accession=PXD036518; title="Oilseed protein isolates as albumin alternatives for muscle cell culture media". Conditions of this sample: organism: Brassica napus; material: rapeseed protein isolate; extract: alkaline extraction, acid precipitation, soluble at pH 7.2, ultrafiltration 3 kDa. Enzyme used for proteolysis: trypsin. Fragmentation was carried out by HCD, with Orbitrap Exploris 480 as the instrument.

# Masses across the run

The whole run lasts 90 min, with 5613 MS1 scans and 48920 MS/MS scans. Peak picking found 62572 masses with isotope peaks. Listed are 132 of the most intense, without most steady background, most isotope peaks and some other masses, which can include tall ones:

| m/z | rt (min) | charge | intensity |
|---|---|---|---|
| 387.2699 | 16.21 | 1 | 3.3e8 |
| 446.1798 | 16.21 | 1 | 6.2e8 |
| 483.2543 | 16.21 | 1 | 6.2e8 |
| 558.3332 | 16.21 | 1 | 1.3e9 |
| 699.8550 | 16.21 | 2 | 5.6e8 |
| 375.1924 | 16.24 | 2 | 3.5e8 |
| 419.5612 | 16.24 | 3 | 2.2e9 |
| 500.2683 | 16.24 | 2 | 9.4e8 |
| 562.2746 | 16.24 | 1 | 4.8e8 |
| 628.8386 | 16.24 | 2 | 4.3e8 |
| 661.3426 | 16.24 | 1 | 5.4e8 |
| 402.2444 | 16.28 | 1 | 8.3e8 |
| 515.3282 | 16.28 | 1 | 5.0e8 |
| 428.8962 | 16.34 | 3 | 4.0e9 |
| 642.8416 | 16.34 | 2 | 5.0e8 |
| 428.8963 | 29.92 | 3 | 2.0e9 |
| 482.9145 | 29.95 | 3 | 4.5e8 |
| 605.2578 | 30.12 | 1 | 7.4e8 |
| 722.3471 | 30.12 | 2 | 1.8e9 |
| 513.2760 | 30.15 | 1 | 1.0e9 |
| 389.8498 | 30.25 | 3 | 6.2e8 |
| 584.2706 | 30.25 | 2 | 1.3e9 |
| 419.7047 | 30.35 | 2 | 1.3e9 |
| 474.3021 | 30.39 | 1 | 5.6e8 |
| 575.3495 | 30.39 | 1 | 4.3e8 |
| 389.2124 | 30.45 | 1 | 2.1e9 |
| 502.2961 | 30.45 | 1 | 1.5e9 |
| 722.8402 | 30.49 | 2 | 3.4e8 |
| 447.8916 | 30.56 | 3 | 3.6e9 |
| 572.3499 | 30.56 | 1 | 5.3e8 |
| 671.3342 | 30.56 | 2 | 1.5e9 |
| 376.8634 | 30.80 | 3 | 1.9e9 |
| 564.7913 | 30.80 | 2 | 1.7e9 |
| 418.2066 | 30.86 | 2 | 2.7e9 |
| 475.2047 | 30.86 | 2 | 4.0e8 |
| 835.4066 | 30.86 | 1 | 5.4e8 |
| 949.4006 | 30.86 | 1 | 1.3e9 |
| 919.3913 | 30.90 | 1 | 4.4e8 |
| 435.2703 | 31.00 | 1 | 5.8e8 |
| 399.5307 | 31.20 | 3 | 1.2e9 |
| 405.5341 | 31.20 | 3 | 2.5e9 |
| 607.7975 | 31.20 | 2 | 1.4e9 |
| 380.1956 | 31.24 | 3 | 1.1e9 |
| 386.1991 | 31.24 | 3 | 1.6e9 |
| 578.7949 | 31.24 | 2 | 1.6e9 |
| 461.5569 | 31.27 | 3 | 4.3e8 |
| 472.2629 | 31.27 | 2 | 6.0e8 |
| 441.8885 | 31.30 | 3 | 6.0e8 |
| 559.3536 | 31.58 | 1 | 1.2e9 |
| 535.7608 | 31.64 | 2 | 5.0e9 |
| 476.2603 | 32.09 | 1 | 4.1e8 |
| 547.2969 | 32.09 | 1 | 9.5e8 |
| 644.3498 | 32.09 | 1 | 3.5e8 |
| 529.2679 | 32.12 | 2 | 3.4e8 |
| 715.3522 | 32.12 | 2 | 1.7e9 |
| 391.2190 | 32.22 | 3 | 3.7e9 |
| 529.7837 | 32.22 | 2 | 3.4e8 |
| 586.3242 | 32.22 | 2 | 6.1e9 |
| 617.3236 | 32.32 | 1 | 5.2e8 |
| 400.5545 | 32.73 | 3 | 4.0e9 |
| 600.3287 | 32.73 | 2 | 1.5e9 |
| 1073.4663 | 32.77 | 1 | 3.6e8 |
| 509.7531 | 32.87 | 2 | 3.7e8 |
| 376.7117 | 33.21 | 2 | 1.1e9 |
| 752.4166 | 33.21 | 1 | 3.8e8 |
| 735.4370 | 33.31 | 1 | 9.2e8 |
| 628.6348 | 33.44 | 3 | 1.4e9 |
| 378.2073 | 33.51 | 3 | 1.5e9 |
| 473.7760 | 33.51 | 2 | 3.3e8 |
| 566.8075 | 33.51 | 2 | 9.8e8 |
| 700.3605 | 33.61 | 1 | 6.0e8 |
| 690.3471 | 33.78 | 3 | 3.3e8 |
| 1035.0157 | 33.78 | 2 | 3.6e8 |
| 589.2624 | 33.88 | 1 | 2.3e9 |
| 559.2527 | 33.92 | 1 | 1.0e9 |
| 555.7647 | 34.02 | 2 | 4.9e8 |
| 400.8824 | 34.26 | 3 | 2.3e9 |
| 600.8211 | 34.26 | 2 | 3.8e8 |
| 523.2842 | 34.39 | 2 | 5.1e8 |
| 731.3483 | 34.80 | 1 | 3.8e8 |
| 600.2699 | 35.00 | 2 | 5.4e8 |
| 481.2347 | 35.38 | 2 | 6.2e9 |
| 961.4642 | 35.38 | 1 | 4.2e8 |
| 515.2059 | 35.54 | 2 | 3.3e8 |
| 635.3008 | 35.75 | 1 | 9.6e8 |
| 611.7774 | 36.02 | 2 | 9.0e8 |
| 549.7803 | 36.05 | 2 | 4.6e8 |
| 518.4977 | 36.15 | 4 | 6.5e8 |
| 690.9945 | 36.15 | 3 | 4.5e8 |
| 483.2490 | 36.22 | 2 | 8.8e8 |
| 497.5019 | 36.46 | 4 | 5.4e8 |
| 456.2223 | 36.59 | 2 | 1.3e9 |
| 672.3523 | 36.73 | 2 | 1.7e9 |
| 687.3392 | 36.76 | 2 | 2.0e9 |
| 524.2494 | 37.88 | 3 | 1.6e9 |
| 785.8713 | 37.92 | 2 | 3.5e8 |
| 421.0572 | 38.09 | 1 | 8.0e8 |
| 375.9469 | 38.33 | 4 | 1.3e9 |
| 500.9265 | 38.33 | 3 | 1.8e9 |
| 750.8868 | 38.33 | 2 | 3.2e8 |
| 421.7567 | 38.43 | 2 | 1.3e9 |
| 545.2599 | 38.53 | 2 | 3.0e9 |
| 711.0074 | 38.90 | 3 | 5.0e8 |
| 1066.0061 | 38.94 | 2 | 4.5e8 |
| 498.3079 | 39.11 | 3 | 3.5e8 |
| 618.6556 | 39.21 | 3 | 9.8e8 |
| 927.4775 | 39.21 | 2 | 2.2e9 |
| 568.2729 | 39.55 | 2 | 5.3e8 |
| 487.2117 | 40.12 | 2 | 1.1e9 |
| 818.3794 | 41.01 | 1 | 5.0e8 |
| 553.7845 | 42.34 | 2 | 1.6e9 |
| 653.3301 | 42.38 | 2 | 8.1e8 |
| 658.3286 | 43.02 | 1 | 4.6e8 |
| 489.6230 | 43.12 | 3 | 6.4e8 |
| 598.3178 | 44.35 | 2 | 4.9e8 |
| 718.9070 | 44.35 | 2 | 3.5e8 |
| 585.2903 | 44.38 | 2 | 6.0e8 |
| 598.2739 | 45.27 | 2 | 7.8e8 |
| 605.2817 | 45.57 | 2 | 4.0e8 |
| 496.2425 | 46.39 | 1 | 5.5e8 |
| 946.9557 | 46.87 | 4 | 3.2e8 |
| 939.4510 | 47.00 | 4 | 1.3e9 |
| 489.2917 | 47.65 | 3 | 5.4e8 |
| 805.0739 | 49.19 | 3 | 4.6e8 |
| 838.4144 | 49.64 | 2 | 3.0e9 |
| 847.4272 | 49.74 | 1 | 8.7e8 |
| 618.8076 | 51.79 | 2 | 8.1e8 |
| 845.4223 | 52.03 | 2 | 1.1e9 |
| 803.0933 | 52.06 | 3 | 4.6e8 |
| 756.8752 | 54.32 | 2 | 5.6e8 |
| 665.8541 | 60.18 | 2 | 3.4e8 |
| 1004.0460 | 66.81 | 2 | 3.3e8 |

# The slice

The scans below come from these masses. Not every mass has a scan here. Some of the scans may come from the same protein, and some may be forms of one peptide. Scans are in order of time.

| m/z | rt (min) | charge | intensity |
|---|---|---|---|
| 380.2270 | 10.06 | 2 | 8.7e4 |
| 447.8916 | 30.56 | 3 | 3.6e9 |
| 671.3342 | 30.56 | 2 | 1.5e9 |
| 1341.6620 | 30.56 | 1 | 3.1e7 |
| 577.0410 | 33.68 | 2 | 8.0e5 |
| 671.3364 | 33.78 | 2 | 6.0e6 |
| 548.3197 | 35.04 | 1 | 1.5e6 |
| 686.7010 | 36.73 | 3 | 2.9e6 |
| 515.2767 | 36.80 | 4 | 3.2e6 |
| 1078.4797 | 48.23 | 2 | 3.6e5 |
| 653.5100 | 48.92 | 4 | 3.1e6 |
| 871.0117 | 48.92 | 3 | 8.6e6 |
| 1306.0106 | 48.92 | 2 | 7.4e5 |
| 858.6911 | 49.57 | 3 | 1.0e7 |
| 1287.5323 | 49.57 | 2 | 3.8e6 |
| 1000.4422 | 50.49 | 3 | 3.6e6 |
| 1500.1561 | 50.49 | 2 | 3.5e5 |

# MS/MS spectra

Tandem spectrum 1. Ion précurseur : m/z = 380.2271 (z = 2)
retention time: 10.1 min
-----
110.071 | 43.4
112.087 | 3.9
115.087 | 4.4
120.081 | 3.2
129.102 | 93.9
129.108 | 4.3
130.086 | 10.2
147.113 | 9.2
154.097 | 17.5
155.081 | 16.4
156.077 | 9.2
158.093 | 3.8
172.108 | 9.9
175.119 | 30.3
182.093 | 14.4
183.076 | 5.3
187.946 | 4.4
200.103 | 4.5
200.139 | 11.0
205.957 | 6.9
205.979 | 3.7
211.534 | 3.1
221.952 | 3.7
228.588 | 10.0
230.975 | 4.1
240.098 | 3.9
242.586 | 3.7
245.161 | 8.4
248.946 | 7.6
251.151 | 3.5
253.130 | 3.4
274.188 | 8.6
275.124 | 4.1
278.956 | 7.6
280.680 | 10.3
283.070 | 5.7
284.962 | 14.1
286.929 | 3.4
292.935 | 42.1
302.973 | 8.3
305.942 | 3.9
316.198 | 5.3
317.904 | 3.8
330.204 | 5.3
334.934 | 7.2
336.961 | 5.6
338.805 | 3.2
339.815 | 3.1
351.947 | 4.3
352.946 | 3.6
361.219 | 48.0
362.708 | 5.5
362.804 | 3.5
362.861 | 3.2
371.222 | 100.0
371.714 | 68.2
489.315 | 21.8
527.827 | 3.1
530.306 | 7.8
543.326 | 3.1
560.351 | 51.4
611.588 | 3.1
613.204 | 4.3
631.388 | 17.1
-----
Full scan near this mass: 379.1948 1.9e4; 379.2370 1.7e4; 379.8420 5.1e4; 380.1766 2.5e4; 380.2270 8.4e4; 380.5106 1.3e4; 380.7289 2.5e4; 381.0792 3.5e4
Ions assigned: 371.22 precursor-H2O 2+, 371.71 precursor-NH3 2+, 560.35 y5, 361.22 y3, 175.12 y1, 489.32 y4, 631.39 y6, 182.09 b2-H2O, 200.14 int AK, 280.68 y5 2+, 172.11 a2, 274.19 y2, 245.16 y4 2+, 183.08 b2-NH3, 316.20 y6 2+, 200.10 b2, 112.09 Imm-R-NH3, 158.09 y1-NH3, 253.13 b3-H2O, 543.33 y5-NH3
Putative peptide: QAAKSVR (prob. 99%)

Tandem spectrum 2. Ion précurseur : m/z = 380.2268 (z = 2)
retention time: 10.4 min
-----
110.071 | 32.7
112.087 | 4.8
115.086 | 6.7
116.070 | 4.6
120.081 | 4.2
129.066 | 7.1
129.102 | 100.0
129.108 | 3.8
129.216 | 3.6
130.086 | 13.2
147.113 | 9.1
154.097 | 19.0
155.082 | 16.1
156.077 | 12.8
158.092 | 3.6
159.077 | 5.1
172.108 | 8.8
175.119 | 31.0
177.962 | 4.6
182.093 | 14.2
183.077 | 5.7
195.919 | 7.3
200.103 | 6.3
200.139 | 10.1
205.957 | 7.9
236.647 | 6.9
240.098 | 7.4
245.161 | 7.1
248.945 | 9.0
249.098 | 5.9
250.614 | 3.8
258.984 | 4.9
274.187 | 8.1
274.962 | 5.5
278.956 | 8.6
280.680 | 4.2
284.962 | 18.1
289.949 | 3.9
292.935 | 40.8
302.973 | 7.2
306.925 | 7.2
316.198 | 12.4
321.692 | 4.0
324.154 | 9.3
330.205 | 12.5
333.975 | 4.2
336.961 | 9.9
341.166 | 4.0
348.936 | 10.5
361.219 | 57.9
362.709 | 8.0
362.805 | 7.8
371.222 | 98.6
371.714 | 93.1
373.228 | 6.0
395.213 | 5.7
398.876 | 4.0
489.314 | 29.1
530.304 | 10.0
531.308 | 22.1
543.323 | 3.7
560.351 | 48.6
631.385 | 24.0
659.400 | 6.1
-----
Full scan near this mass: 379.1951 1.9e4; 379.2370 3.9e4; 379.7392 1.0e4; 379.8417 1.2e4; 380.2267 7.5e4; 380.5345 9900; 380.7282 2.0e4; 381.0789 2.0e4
Same precursor as scan 1 and at about the same time. Shared peaks include scan 1's y2, y3, y4, y4 2+, y5, y5 2+, y6 and y6 2+.
Ions assigned: 371.22 precursor-H2O 2+, 371.71 precursor-NH3 2+, 361.22 y3, 560.35 y5, 175.12 y1, 489.31 y4, 631.39 y6, 182.09 b2-H2O, 316.20 y6 2+, 200.14 int AK, 172.11 a2, 274.19 y2, 245.16 y4 2+, 236.65 y4-NH3 2+, 200.10 b2, 183.08 b2-NH3, 112.09 Imm-R-NH3, 280.68 y5 2+, 543.32 y5-NH3, 158.09 y1-NH3
Putative peptide: QAAKSVR (prob. 99%)

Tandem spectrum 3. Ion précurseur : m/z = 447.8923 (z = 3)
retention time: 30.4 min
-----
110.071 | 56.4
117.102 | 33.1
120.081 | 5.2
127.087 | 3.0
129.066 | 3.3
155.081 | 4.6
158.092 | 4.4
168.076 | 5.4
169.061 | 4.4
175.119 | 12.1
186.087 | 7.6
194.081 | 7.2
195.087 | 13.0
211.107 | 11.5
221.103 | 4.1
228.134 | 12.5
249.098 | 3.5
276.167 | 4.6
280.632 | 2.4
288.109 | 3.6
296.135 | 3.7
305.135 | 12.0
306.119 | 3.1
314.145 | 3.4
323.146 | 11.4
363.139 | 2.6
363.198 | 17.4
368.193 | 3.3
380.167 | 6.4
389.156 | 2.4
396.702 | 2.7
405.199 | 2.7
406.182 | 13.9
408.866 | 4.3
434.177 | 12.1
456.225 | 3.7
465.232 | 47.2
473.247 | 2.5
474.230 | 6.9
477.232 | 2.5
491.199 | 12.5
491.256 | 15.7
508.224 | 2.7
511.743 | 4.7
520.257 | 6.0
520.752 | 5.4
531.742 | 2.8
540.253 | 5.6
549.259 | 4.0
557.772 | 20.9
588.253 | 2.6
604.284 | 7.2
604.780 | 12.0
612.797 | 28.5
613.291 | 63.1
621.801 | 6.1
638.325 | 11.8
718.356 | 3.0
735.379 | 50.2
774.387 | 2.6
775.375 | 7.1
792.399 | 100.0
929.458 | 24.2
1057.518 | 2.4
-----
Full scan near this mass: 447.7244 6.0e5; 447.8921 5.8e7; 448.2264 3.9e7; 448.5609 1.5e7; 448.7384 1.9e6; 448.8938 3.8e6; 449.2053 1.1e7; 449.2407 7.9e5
Ions assigned: 792.40 y7, 613.29 y11-NH3 2+, 110.07 Imm-H, 735.38 y6, 465.23 y8 2+, 612.80 y11-H2O 2+, 929.46 y8, 557.77 y10 2+, 363.20 y3, 491.26 y4, 195.09 int HG, 228.13 b2, 175.12 y1, 638.33 y5, 211.11 b2-NH3, 323.15 int GQH, 186.09 int QG, 775.38 y7-NH3, 474.23 y4-NH3, 380.17 int GQHG, 621.80 y11 2+, 520.26 y9-H2O 2+, 520.75 y9-NH3 2+, 120.08 Imm-F, 155.08 int GP, 276.17 y2, 158.09 y1-NH3, 549.26 y10-NH3 2+, 456.23 y8-H2O 2+, 314.15 int QGQ, 368.19 y6 2+, 718.36 y6-NH3, 127.09 int GP-CO, 396.70 y7 2+, 774.39 y7-H2O, 473.25 y4-H2O, 1057.52 y9
Putative peptide: VQGQHGPFQSTR (prob. 99%)

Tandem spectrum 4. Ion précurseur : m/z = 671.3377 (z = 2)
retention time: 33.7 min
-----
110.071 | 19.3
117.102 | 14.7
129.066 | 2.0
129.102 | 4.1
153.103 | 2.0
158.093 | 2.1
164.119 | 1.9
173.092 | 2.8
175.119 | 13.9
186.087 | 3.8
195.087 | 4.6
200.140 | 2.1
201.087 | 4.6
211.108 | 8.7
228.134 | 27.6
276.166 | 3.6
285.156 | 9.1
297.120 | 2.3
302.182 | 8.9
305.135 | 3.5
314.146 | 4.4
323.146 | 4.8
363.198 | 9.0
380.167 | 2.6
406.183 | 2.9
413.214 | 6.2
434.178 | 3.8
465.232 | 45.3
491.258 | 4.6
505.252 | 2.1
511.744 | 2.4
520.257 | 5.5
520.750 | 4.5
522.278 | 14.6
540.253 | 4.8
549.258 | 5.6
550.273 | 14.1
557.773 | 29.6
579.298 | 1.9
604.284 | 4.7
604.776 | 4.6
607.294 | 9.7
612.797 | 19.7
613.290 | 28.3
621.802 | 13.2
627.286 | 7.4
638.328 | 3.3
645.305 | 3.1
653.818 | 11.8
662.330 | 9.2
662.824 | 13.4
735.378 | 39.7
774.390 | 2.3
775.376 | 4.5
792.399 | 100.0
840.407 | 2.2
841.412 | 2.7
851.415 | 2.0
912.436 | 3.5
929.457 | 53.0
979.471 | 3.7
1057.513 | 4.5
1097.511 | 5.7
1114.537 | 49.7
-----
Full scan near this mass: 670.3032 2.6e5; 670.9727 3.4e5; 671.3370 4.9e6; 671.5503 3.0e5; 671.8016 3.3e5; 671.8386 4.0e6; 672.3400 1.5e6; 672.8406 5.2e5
The same neutral mass as scan 3, in a different charge state, but 3 min later. The peaks in common include that scan's y5, y6, y7, y8, y8 2+, y9, y10 2+ and y11 2+.
Ions assigned: 792.40 y7, 929.46 y8, 1114.54 y10, 465.23 y8 2+, 735.38 y6, 557.77 y10 2+, 613.29 y11-NH3 2+, 228.13 b2, 612.80 y11-H2O 2+, 110.07 Imm-H, 522.28 a5, 550.27 b5, 175.12 y1, 662.82 precursor-NH3 2+, 621.80 y11 2+, 607.29 b6, 662.33 precursor-H2O 2+, 285.16 b3, 363.20 y3, 211.11 b2-NH3, 413.21 b4, 1097.51 y10-NH3, 549.26 y10-NH3 2+, 520.26 y9-H2O 2+, 323.15 int GQH, 195.09 int HG, 491.26 y4, 1057.51 y9, 520.75 y9-NH3 2+, 775.38 y7-NH3, 314.15 int QGQ, 186.09 int QG, 979.47 b9, 276.17 y2, 912.44 y8-NH3, 638.33 y5, 380.17 int GQHG, 774.39 y7-H2O, 158.09 y1-NH3, 200.14 a2, 851.42 b8, 579.30 a6
Putative peptide: VQGQHGPFQSTR (prob. 99%)

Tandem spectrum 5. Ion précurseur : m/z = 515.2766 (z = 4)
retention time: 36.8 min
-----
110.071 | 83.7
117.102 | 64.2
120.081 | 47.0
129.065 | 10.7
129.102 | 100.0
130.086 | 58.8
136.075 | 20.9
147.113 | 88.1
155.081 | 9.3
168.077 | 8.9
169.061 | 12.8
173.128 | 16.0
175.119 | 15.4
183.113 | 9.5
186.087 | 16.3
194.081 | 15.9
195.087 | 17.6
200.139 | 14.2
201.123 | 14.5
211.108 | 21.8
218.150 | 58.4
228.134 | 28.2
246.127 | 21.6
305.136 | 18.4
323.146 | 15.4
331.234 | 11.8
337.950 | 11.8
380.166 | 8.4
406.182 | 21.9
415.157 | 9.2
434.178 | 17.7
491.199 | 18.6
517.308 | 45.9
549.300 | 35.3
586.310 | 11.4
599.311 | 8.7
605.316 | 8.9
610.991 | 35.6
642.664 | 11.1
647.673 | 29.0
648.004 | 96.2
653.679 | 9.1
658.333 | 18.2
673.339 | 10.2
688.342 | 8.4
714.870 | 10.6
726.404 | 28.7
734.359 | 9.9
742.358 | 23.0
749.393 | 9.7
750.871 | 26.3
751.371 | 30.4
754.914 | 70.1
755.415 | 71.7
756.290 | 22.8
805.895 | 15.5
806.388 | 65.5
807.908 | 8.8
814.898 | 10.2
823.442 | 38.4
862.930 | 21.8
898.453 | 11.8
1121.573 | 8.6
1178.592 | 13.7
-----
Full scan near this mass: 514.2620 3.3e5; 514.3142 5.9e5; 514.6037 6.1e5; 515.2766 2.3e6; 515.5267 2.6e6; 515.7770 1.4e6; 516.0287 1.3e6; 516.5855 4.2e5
Compared with scan 3, the neutral mass is about 716.42 Da heavier. The peaks in common include scan 3's b2. Moved by the same mass, divided by the ion's charge: scan 3's y6 2+ to 726.40 (y12 2+ here), y7 2+ to 754.91 (y13 2+ here), y8 2+ to 823.44 (y14 2+ here).
Ions assigned: 129.10 y1-H2O, 147.11 y1, 110.07 Imm-H, 755.42 y13 2+ isotope, 754.91 y13 2+, 130.09 y1-NH3, 218.15 y2, 120.08 Imm-F, 823.44 y14 2+, 610.99 y16 3+, 549.30 y14 3+, 726.40 y12 2+, 228.13 b2, 211.11 b2-NH3, 136.08 Imm-Y, 323.15 int GQH, 201.12 y2-NH3, 200.14 a2, 331.23 y3, 653.68 y17 3+, 380.17 int GQHG
Putative peptide: VQGQHGPFQSTRIYQIAK (prob. 90%)

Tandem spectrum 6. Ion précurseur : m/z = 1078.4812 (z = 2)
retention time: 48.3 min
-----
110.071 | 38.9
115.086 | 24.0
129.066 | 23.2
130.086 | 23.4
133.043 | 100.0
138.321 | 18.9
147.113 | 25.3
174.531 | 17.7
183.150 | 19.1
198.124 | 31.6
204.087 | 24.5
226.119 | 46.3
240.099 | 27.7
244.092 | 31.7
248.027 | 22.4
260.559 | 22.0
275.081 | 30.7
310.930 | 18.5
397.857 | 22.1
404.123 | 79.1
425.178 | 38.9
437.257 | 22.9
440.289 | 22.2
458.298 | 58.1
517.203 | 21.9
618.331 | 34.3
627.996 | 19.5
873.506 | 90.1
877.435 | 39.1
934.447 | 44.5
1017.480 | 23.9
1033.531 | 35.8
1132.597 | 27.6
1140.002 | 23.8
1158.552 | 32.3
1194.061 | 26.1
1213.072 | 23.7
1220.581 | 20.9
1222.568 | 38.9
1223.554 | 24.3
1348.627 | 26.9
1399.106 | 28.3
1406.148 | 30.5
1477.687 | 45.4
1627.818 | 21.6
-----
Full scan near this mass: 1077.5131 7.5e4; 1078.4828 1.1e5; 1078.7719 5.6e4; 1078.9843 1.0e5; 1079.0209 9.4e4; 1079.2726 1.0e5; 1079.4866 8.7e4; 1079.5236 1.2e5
Ions assigned: 133.04 a1, 404.12 b3, 458.30 y4, 877.44 y7, 618.33 y5, 275.08 b2, 1348.63 y11, 147.11 y1, 130.09 y1-NH3, 440.29 y4-H2O
Putative peptide: C(cam)NELYQEDQVC(cam)VC(cam)PTLK (prob. 99%)

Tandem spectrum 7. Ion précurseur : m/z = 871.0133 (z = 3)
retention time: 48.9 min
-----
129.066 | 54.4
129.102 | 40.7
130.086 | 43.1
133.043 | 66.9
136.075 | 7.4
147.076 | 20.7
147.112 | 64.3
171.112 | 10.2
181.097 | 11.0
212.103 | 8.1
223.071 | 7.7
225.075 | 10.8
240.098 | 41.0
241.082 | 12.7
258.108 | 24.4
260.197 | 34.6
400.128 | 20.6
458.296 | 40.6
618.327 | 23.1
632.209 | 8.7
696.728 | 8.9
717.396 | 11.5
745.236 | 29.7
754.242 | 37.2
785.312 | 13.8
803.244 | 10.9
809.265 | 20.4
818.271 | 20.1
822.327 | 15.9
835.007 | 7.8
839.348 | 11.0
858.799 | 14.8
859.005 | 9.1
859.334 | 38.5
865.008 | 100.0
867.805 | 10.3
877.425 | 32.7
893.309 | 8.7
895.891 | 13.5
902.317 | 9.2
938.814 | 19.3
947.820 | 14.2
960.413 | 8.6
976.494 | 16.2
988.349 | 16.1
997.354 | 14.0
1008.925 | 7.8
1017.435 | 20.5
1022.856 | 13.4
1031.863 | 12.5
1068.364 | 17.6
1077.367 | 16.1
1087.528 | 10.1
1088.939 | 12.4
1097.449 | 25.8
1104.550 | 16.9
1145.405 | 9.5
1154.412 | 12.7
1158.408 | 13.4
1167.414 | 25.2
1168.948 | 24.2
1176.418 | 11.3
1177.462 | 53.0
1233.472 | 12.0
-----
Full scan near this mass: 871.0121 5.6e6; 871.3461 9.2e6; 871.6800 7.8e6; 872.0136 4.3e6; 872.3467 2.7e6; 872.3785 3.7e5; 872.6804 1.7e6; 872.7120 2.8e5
Compared with scan 6, this peptide measures about 455.07 Da heavier. The peaks in common include scan 6's y1, y4, y5 and y7.
Ions assigned: 865.01 precursor-H2O 3+, 133.04 Imm-C(cam), 147.11 y1, 1177.46 y18 2+, 130.09 y1-NH3, 240.10 b2-H2O, 129.10 y1-H2O, 458.30 y4, 260.20 y2, 877.43 y7, 1097.45 y17 2+, 258.11 b2, 1168.95 y18-NH3 2+, 618.33 y5, 400.13 b3-H2O, 1017.44 y16 2+, 1104.55 y9, 976.49 y8, 785.31 y18 3+, 895.89 y14 2+, 241.08 b2-NH3, 1088.94 y17-NH3 2+, 717.40 y6, 839.35 y13 2+, 803.24 b6-H2O, 1087.53 y9-NH3, 960.41 y15 2+, 1008.93 y16-NH3 2+, 136.08 Imm-Y
Putative peptide: EQC(cam)C(cam)NELYQEDQVC(cam)VC(cam)PTLK with a calcium ion in place of two protons (+37.947 Da); the site is not settled (prob. 90%)

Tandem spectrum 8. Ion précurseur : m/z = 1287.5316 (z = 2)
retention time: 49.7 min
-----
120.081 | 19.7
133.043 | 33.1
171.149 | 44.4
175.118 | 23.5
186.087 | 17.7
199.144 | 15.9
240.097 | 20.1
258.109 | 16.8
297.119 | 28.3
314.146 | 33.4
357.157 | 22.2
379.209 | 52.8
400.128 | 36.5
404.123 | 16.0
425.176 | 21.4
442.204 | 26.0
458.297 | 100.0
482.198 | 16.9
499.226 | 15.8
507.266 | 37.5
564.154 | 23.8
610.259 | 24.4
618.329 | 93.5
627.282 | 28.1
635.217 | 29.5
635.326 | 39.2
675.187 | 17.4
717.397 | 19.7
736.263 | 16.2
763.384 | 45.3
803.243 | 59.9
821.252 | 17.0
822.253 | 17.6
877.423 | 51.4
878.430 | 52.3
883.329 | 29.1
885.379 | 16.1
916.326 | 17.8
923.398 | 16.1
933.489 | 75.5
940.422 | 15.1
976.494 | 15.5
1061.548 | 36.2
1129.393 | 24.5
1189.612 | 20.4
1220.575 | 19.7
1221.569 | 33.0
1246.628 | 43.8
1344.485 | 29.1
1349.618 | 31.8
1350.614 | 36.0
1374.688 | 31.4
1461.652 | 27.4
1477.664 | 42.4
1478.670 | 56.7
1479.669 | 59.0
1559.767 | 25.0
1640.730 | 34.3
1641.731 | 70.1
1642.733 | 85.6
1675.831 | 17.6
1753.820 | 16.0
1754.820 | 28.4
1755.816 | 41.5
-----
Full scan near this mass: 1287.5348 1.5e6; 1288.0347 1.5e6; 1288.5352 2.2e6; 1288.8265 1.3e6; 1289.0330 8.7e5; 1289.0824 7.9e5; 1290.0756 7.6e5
Relative to scan 7, the neutral mass is about 36.97 Da lighter. Recurring here: scan 7's b2, y4, y5, y6, y7 and y8.
Ions assigned: 458.30 y4, 618.33 y5, 803.24 b6-H2O, 1479.67 y12 2nd isotope, 1478.67 y12 isotope, 878.43 y7 isotope, 877.42 y7, 1477.66 y12, 1755.82 y14 2nd isotope, 400.13 b3-H2O, 1350.61 y11 isotope, 1640.73 y13, 133.04 Imm-C(cam), 1349.62 y11, 1754.82 y14 isotope, 564.15 int C(cam)C(cam)NE, 357.16 int VC(cam)P, 240.10 b2-H2O, 1220.58 y10, 717.40 y6, 916.33 b7-H2O, 822.25 b6 isotope, 675.19 b5-NH3, 821.25 b6, 258.11 b2, 404.12 int C(cam)NE, 1753.82 y14, 976.49 y8
Putative peptide: EQC(cam)C(cam)NELYQEDQ(deam)VC(cam)VC(cam)PTLK (prob. 95%)

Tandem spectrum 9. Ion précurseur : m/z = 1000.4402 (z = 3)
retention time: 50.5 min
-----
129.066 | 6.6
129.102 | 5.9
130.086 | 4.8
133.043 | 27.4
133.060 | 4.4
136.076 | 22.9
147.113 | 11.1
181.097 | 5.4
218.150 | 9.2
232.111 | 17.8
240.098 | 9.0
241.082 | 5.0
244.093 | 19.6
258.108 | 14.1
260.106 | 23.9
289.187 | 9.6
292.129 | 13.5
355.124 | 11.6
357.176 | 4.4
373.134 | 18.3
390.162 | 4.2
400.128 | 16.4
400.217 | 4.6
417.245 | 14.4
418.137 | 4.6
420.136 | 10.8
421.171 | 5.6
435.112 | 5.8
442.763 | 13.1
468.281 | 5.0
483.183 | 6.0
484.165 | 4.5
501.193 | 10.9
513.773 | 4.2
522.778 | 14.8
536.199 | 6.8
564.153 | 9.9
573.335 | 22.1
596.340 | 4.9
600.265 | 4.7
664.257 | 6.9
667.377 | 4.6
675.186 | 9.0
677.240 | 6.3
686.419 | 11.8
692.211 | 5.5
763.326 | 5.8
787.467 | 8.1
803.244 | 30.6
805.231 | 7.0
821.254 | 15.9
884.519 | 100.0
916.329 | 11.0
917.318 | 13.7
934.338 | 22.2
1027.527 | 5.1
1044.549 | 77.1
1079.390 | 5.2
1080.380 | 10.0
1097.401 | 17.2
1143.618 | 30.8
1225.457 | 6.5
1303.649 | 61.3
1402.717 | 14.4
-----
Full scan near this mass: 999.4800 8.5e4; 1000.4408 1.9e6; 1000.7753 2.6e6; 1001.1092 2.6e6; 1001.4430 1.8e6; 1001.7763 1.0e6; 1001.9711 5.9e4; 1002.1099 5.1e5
Ions assigned: 884.52 y8, 1044.55 y9, 1303.65 y11, 1143.62 y10, 803.24 b6-H2O, 133.04 Imm-C(cam), 260.11 int VC(cam), 136.08 Imm-Y, 934.34 b7, 573.34 y5, 244.09 int NE, 373.13 int QED, 232.11 int VC(cam)-CO, 1097.40 b8, 400.13 b3-H2O, 821.25 b6, 522.78 y9 2+, 417.25 y4, 1402.72 y12, 258.11 b2, 917.32 b7-NH3, 292.13 int YQ, 442.76 y8 2+, 686.42 y6, 355.12 int QED-H2O, 147.11 y1, 916.33 b7-H2O, 501.19 int QEDQ, 420.14 int C(cam)VC(cam), 1080.38 b8-NH3, 564.15 int C(cam)C(cam)NE, 289.19 y3, 218.15 y2, 240.10 b2-H2O, 675.19 b5-NH3, 787.47 y7, 536.20 int YQED, 1225.46 b9, 129.10 y1-H2O, 435.11 int C(cam)C(cam)N, 421.17 int YQE, 692.21 b5, 1079.39 b8-H2O, 1027.53 y9-NH3, 468.28 int PTLK(fo), 241.08 b2-NH3, 596.34 int PTLK(fo)Q, 130.09 y1-NH3, 667.38 int PTLK(fo)QA, 400.22 y4-NH3, 418.14 b3, 357.18 int NEL, 513.77 y9-H2O 2+
Putative peptide: EQC(cam)C(cam)NELYQEDQVC(cam)VC(cam)PTLK(fo)QAAK (prob. 90%)

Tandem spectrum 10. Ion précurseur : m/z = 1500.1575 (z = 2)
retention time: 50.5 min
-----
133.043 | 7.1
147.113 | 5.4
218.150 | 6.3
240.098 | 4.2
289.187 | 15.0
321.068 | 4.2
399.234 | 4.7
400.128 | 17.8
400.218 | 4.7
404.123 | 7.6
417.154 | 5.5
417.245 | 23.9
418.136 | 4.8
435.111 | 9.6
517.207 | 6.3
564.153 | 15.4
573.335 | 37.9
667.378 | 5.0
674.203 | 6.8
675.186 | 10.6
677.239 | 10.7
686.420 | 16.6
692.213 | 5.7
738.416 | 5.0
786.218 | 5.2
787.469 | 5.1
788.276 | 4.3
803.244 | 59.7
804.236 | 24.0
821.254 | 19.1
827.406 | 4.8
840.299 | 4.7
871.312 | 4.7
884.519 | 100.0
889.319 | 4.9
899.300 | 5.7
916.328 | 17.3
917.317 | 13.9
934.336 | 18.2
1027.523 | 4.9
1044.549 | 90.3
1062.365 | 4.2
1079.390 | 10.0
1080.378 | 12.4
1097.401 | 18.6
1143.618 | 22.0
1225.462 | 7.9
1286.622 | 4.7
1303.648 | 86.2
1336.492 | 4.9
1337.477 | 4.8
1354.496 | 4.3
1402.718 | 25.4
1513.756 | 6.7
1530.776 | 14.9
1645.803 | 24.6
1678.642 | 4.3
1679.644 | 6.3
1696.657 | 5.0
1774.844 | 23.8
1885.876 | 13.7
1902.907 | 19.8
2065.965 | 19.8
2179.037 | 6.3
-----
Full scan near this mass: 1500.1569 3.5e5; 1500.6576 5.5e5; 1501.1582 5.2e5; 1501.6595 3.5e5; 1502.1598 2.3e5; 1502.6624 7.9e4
Same neutral mass as scan 9, in a different charge state and at about the same time. The peaks in common include that scan's y5, y6, y7, y8, y9, y10, y11 and y12.
Ions assigned: 884.52 y8, 1044.55 y9, 1303.65 y11, 803.24 b6-H2O, 573.34 y5, 1402.72 y12, 1645.80 y14, 804.24 b6-NH3, 417.25 y4, 1774.84 y15, 1143.62 y10, 1902.91 y16, 2065.97 y17, 821.25 b6, 1097.40 b8, 934.34 b7, 400.13 b3-H2O, 916.33 b7-H2O, 686.42 y6, 564.15 int C(cam)C(cam)NE, 289.19 y3, 1530.78 y13, 917.32 b7-NH3, 1885.88 y16-NH3, 1080.38 b8-NH3, 675.19 b5-NH3, 1079.39 b8-H2O, 435.11 int C(cam)C(cam)N, 1225.46 b9, 404.12 int C(cam)NE, 133.04 Imm-C(cam), 674.20 b5-H2O, 1513.76 y13-NH3, 517.21 int C(cam)NEL, 218.15 y2, 1679.64 b13-NH3, 2179.04 y18, 692.21 b5, 147.11 y1, 787.47 y7, 1696.66 b13, 667.38 int PTLK(fo)QA, 1336.49 b10-H2O, 1027.52 y9-NH3, 418.14 b3, 1337.48 b10-NH3, 400.22 y4-NH3, 1286.62 y11-NH3, 399.23 y4-H2O, 1354.50 b10, 1678.64 b13-H2O, 321.07 int C(cam)C(cam), 240.10 b2-H2O
Putative peptide: EQC(cam)C(cam)NELYQEDQVC(cam)VC(cam)PTLK(fo)QAAK (prob. 90%)

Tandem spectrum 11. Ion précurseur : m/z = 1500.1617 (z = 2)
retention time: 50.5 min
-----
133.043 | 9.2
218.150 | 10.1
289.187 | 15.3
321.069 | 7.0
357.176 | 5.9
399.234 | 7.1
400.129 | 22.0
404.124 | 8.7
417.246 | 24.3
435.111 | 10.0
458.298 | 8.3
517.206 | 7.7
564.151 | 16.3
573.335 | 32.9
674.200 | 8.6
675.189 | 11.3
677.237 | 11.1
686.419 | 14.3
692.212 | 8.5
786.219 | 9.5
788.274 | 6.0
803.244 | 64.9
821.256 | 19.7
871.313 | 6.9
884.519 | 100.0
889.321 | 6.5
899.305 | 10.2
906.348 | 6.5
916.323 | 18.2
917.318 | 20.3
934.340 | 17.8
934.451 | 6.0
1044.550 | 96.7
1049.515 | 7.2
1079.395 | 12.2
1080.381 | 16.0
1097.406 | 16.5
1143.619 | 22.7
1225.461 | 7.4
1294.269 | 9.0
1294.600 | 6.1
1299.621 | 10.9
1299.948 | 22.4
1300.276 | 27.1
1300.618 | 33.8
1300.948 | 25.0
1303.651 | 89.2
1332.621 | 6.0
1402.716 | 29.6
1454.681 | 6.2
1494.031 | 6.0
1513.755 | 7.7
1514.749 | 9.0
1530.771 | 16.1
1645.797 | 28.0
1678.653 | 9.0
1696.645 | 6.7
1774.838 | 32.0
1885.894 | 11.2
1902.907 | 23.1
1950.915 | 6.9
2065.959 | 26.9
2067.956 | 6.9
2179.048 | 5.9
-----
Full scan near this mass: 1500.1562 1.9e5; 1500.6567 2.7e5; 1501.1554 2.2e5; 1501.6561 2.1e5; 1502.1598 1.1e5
The same precursor as scan 10 and at about the same time. Recurring here: scan 10's y11, y12, y13, y14, y15, y16, y17 and y18.
Ions assigned: 884.52 y8, 1044.55 y9, 1303.65 y11, 803.24 b6-H2O, 573.34 y5, 1774.84 y15, 1402.72 y12, 1645.80 y14, 2065.96 y17, 417.25 y4, 1902.91 y16, 1143.62 y10, 400.13 b3-H2O, 917.32 b7-NH3, 821.26 b6, 916.32 b7-H2O, 934.34 b7, 1097.41 b8, 564.15 int C(cam)C(cam)NE, 1530.77 y13, 1080.38 b8-NH3, 289.19 y3, 686.42 y6, 1079.40 b8-H2O, 675.19 b5-NH3, 218.15 y2, 435.11 int C(cam)C(cam)N, 133.04 Imm-C(cam), 1678.65 b13-H2O, 1514.75 y13-NH3 isotope, 404.12 int C(cam)NE, 674.20 b5-H2O, 692.21 b5, 517.21 int C(cam)NEL, 1513.76 y13-NH3, 1225.46 b9, 399.23 y4-H2O, 321.07 int C(cam)C(cam), 1696.65 b13, 906.35 a7, 357.18 int NEL, 2179.05 y18
Putative peptide: EQC(cam)C(cam)NELYQEDQVC(cam)VC(cam)PTLK(fo)QAAK (prob. 90%)

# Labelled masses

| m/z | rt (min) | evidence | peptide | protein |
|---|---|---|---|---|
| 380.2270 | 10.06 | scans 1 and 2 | QAAKSVR | Napin-1A (P24565) |
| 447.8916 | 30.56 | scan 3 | VQGQHGPFQSTR | Napin-1A (P24565) |
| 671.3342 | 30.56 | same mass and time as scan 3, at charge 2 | VQGQHGPFQSTR | Napin-1A (P24565) |
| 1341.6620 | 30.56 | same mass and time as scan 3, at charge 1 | VQGQHGPFQSTR | Napin-1A (P24565) |
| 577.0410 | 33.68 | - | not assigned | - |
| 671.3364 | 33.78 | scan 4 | VQGQHGPFQSTR | Napin-1A (P24565) |
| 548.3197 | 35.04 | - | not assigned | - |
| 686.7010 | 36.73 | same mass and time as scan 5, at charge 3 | VQGQHGPFQSTRIYQIAK | Napin-1A (P24565) |
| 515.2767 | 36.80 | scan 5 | VQGQHGPFQSTRIYQIAK | Napin-1A (P24565) |
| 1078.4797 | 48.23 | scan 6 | C(cam)NELYQEDQVC(cam)VC(cam)PTLK | Napin-1A (P24565) |
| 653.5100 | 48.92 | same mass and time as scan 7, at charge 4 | EQC(cam)C(cam)NELYQEDQVC(cam)VC(cam)PTLK + a calcium ion in place of two protons (+37.947 Da) (site open) | Napin-1A (P24565) |
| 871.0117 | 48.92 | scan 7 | EQC(cam)C(cam)NELYQEDQVC(cam)VC(cam)PTLK + a calcium ion in place of two protons (+37.947 Da) (site open) | Napin-1A (P24565) |
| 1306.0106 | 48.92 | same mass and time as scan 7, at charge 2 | EQC(cam)C(cam)NELYQEDQVC(cam)VC(cam)PTLK with a calcium ion in place of two protons (+37.947 Da); the site is not settled | Napin-1A (P24565) |
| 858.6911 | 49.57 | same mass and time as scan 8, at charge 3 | EQC(cam)C(cam)NELYQEDQ(deam)VC(cam)VC(cam)PTLK | Napin-1A (P24565) |
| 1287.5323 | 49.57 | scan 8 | EQC(cam)C(cam)NELYQEDQ(deam)VC(cam)VC(cam)PTLK | Napin-1A (P24565) |
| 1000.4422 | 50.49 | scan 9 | EQC(cam)C(cam)NELYQEDQVC(cam)VC(cam)PTLK(fo)QAAK | Napin-1A (P24565) |
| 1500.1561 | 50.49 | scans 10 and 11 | EQC(cam)C(cam)NELYQEDQVC(cam)VC(cam)PTLK(fo)QAAK | Napin-1A (P24565) |

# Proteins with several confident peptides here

- Scans 1, 2, 3, 4, 5, 6, 7, 8, 9, 10 and 11: 6 peptides of Napin-1A (P24565). These scans cover residues 43-87 of its 110 residues.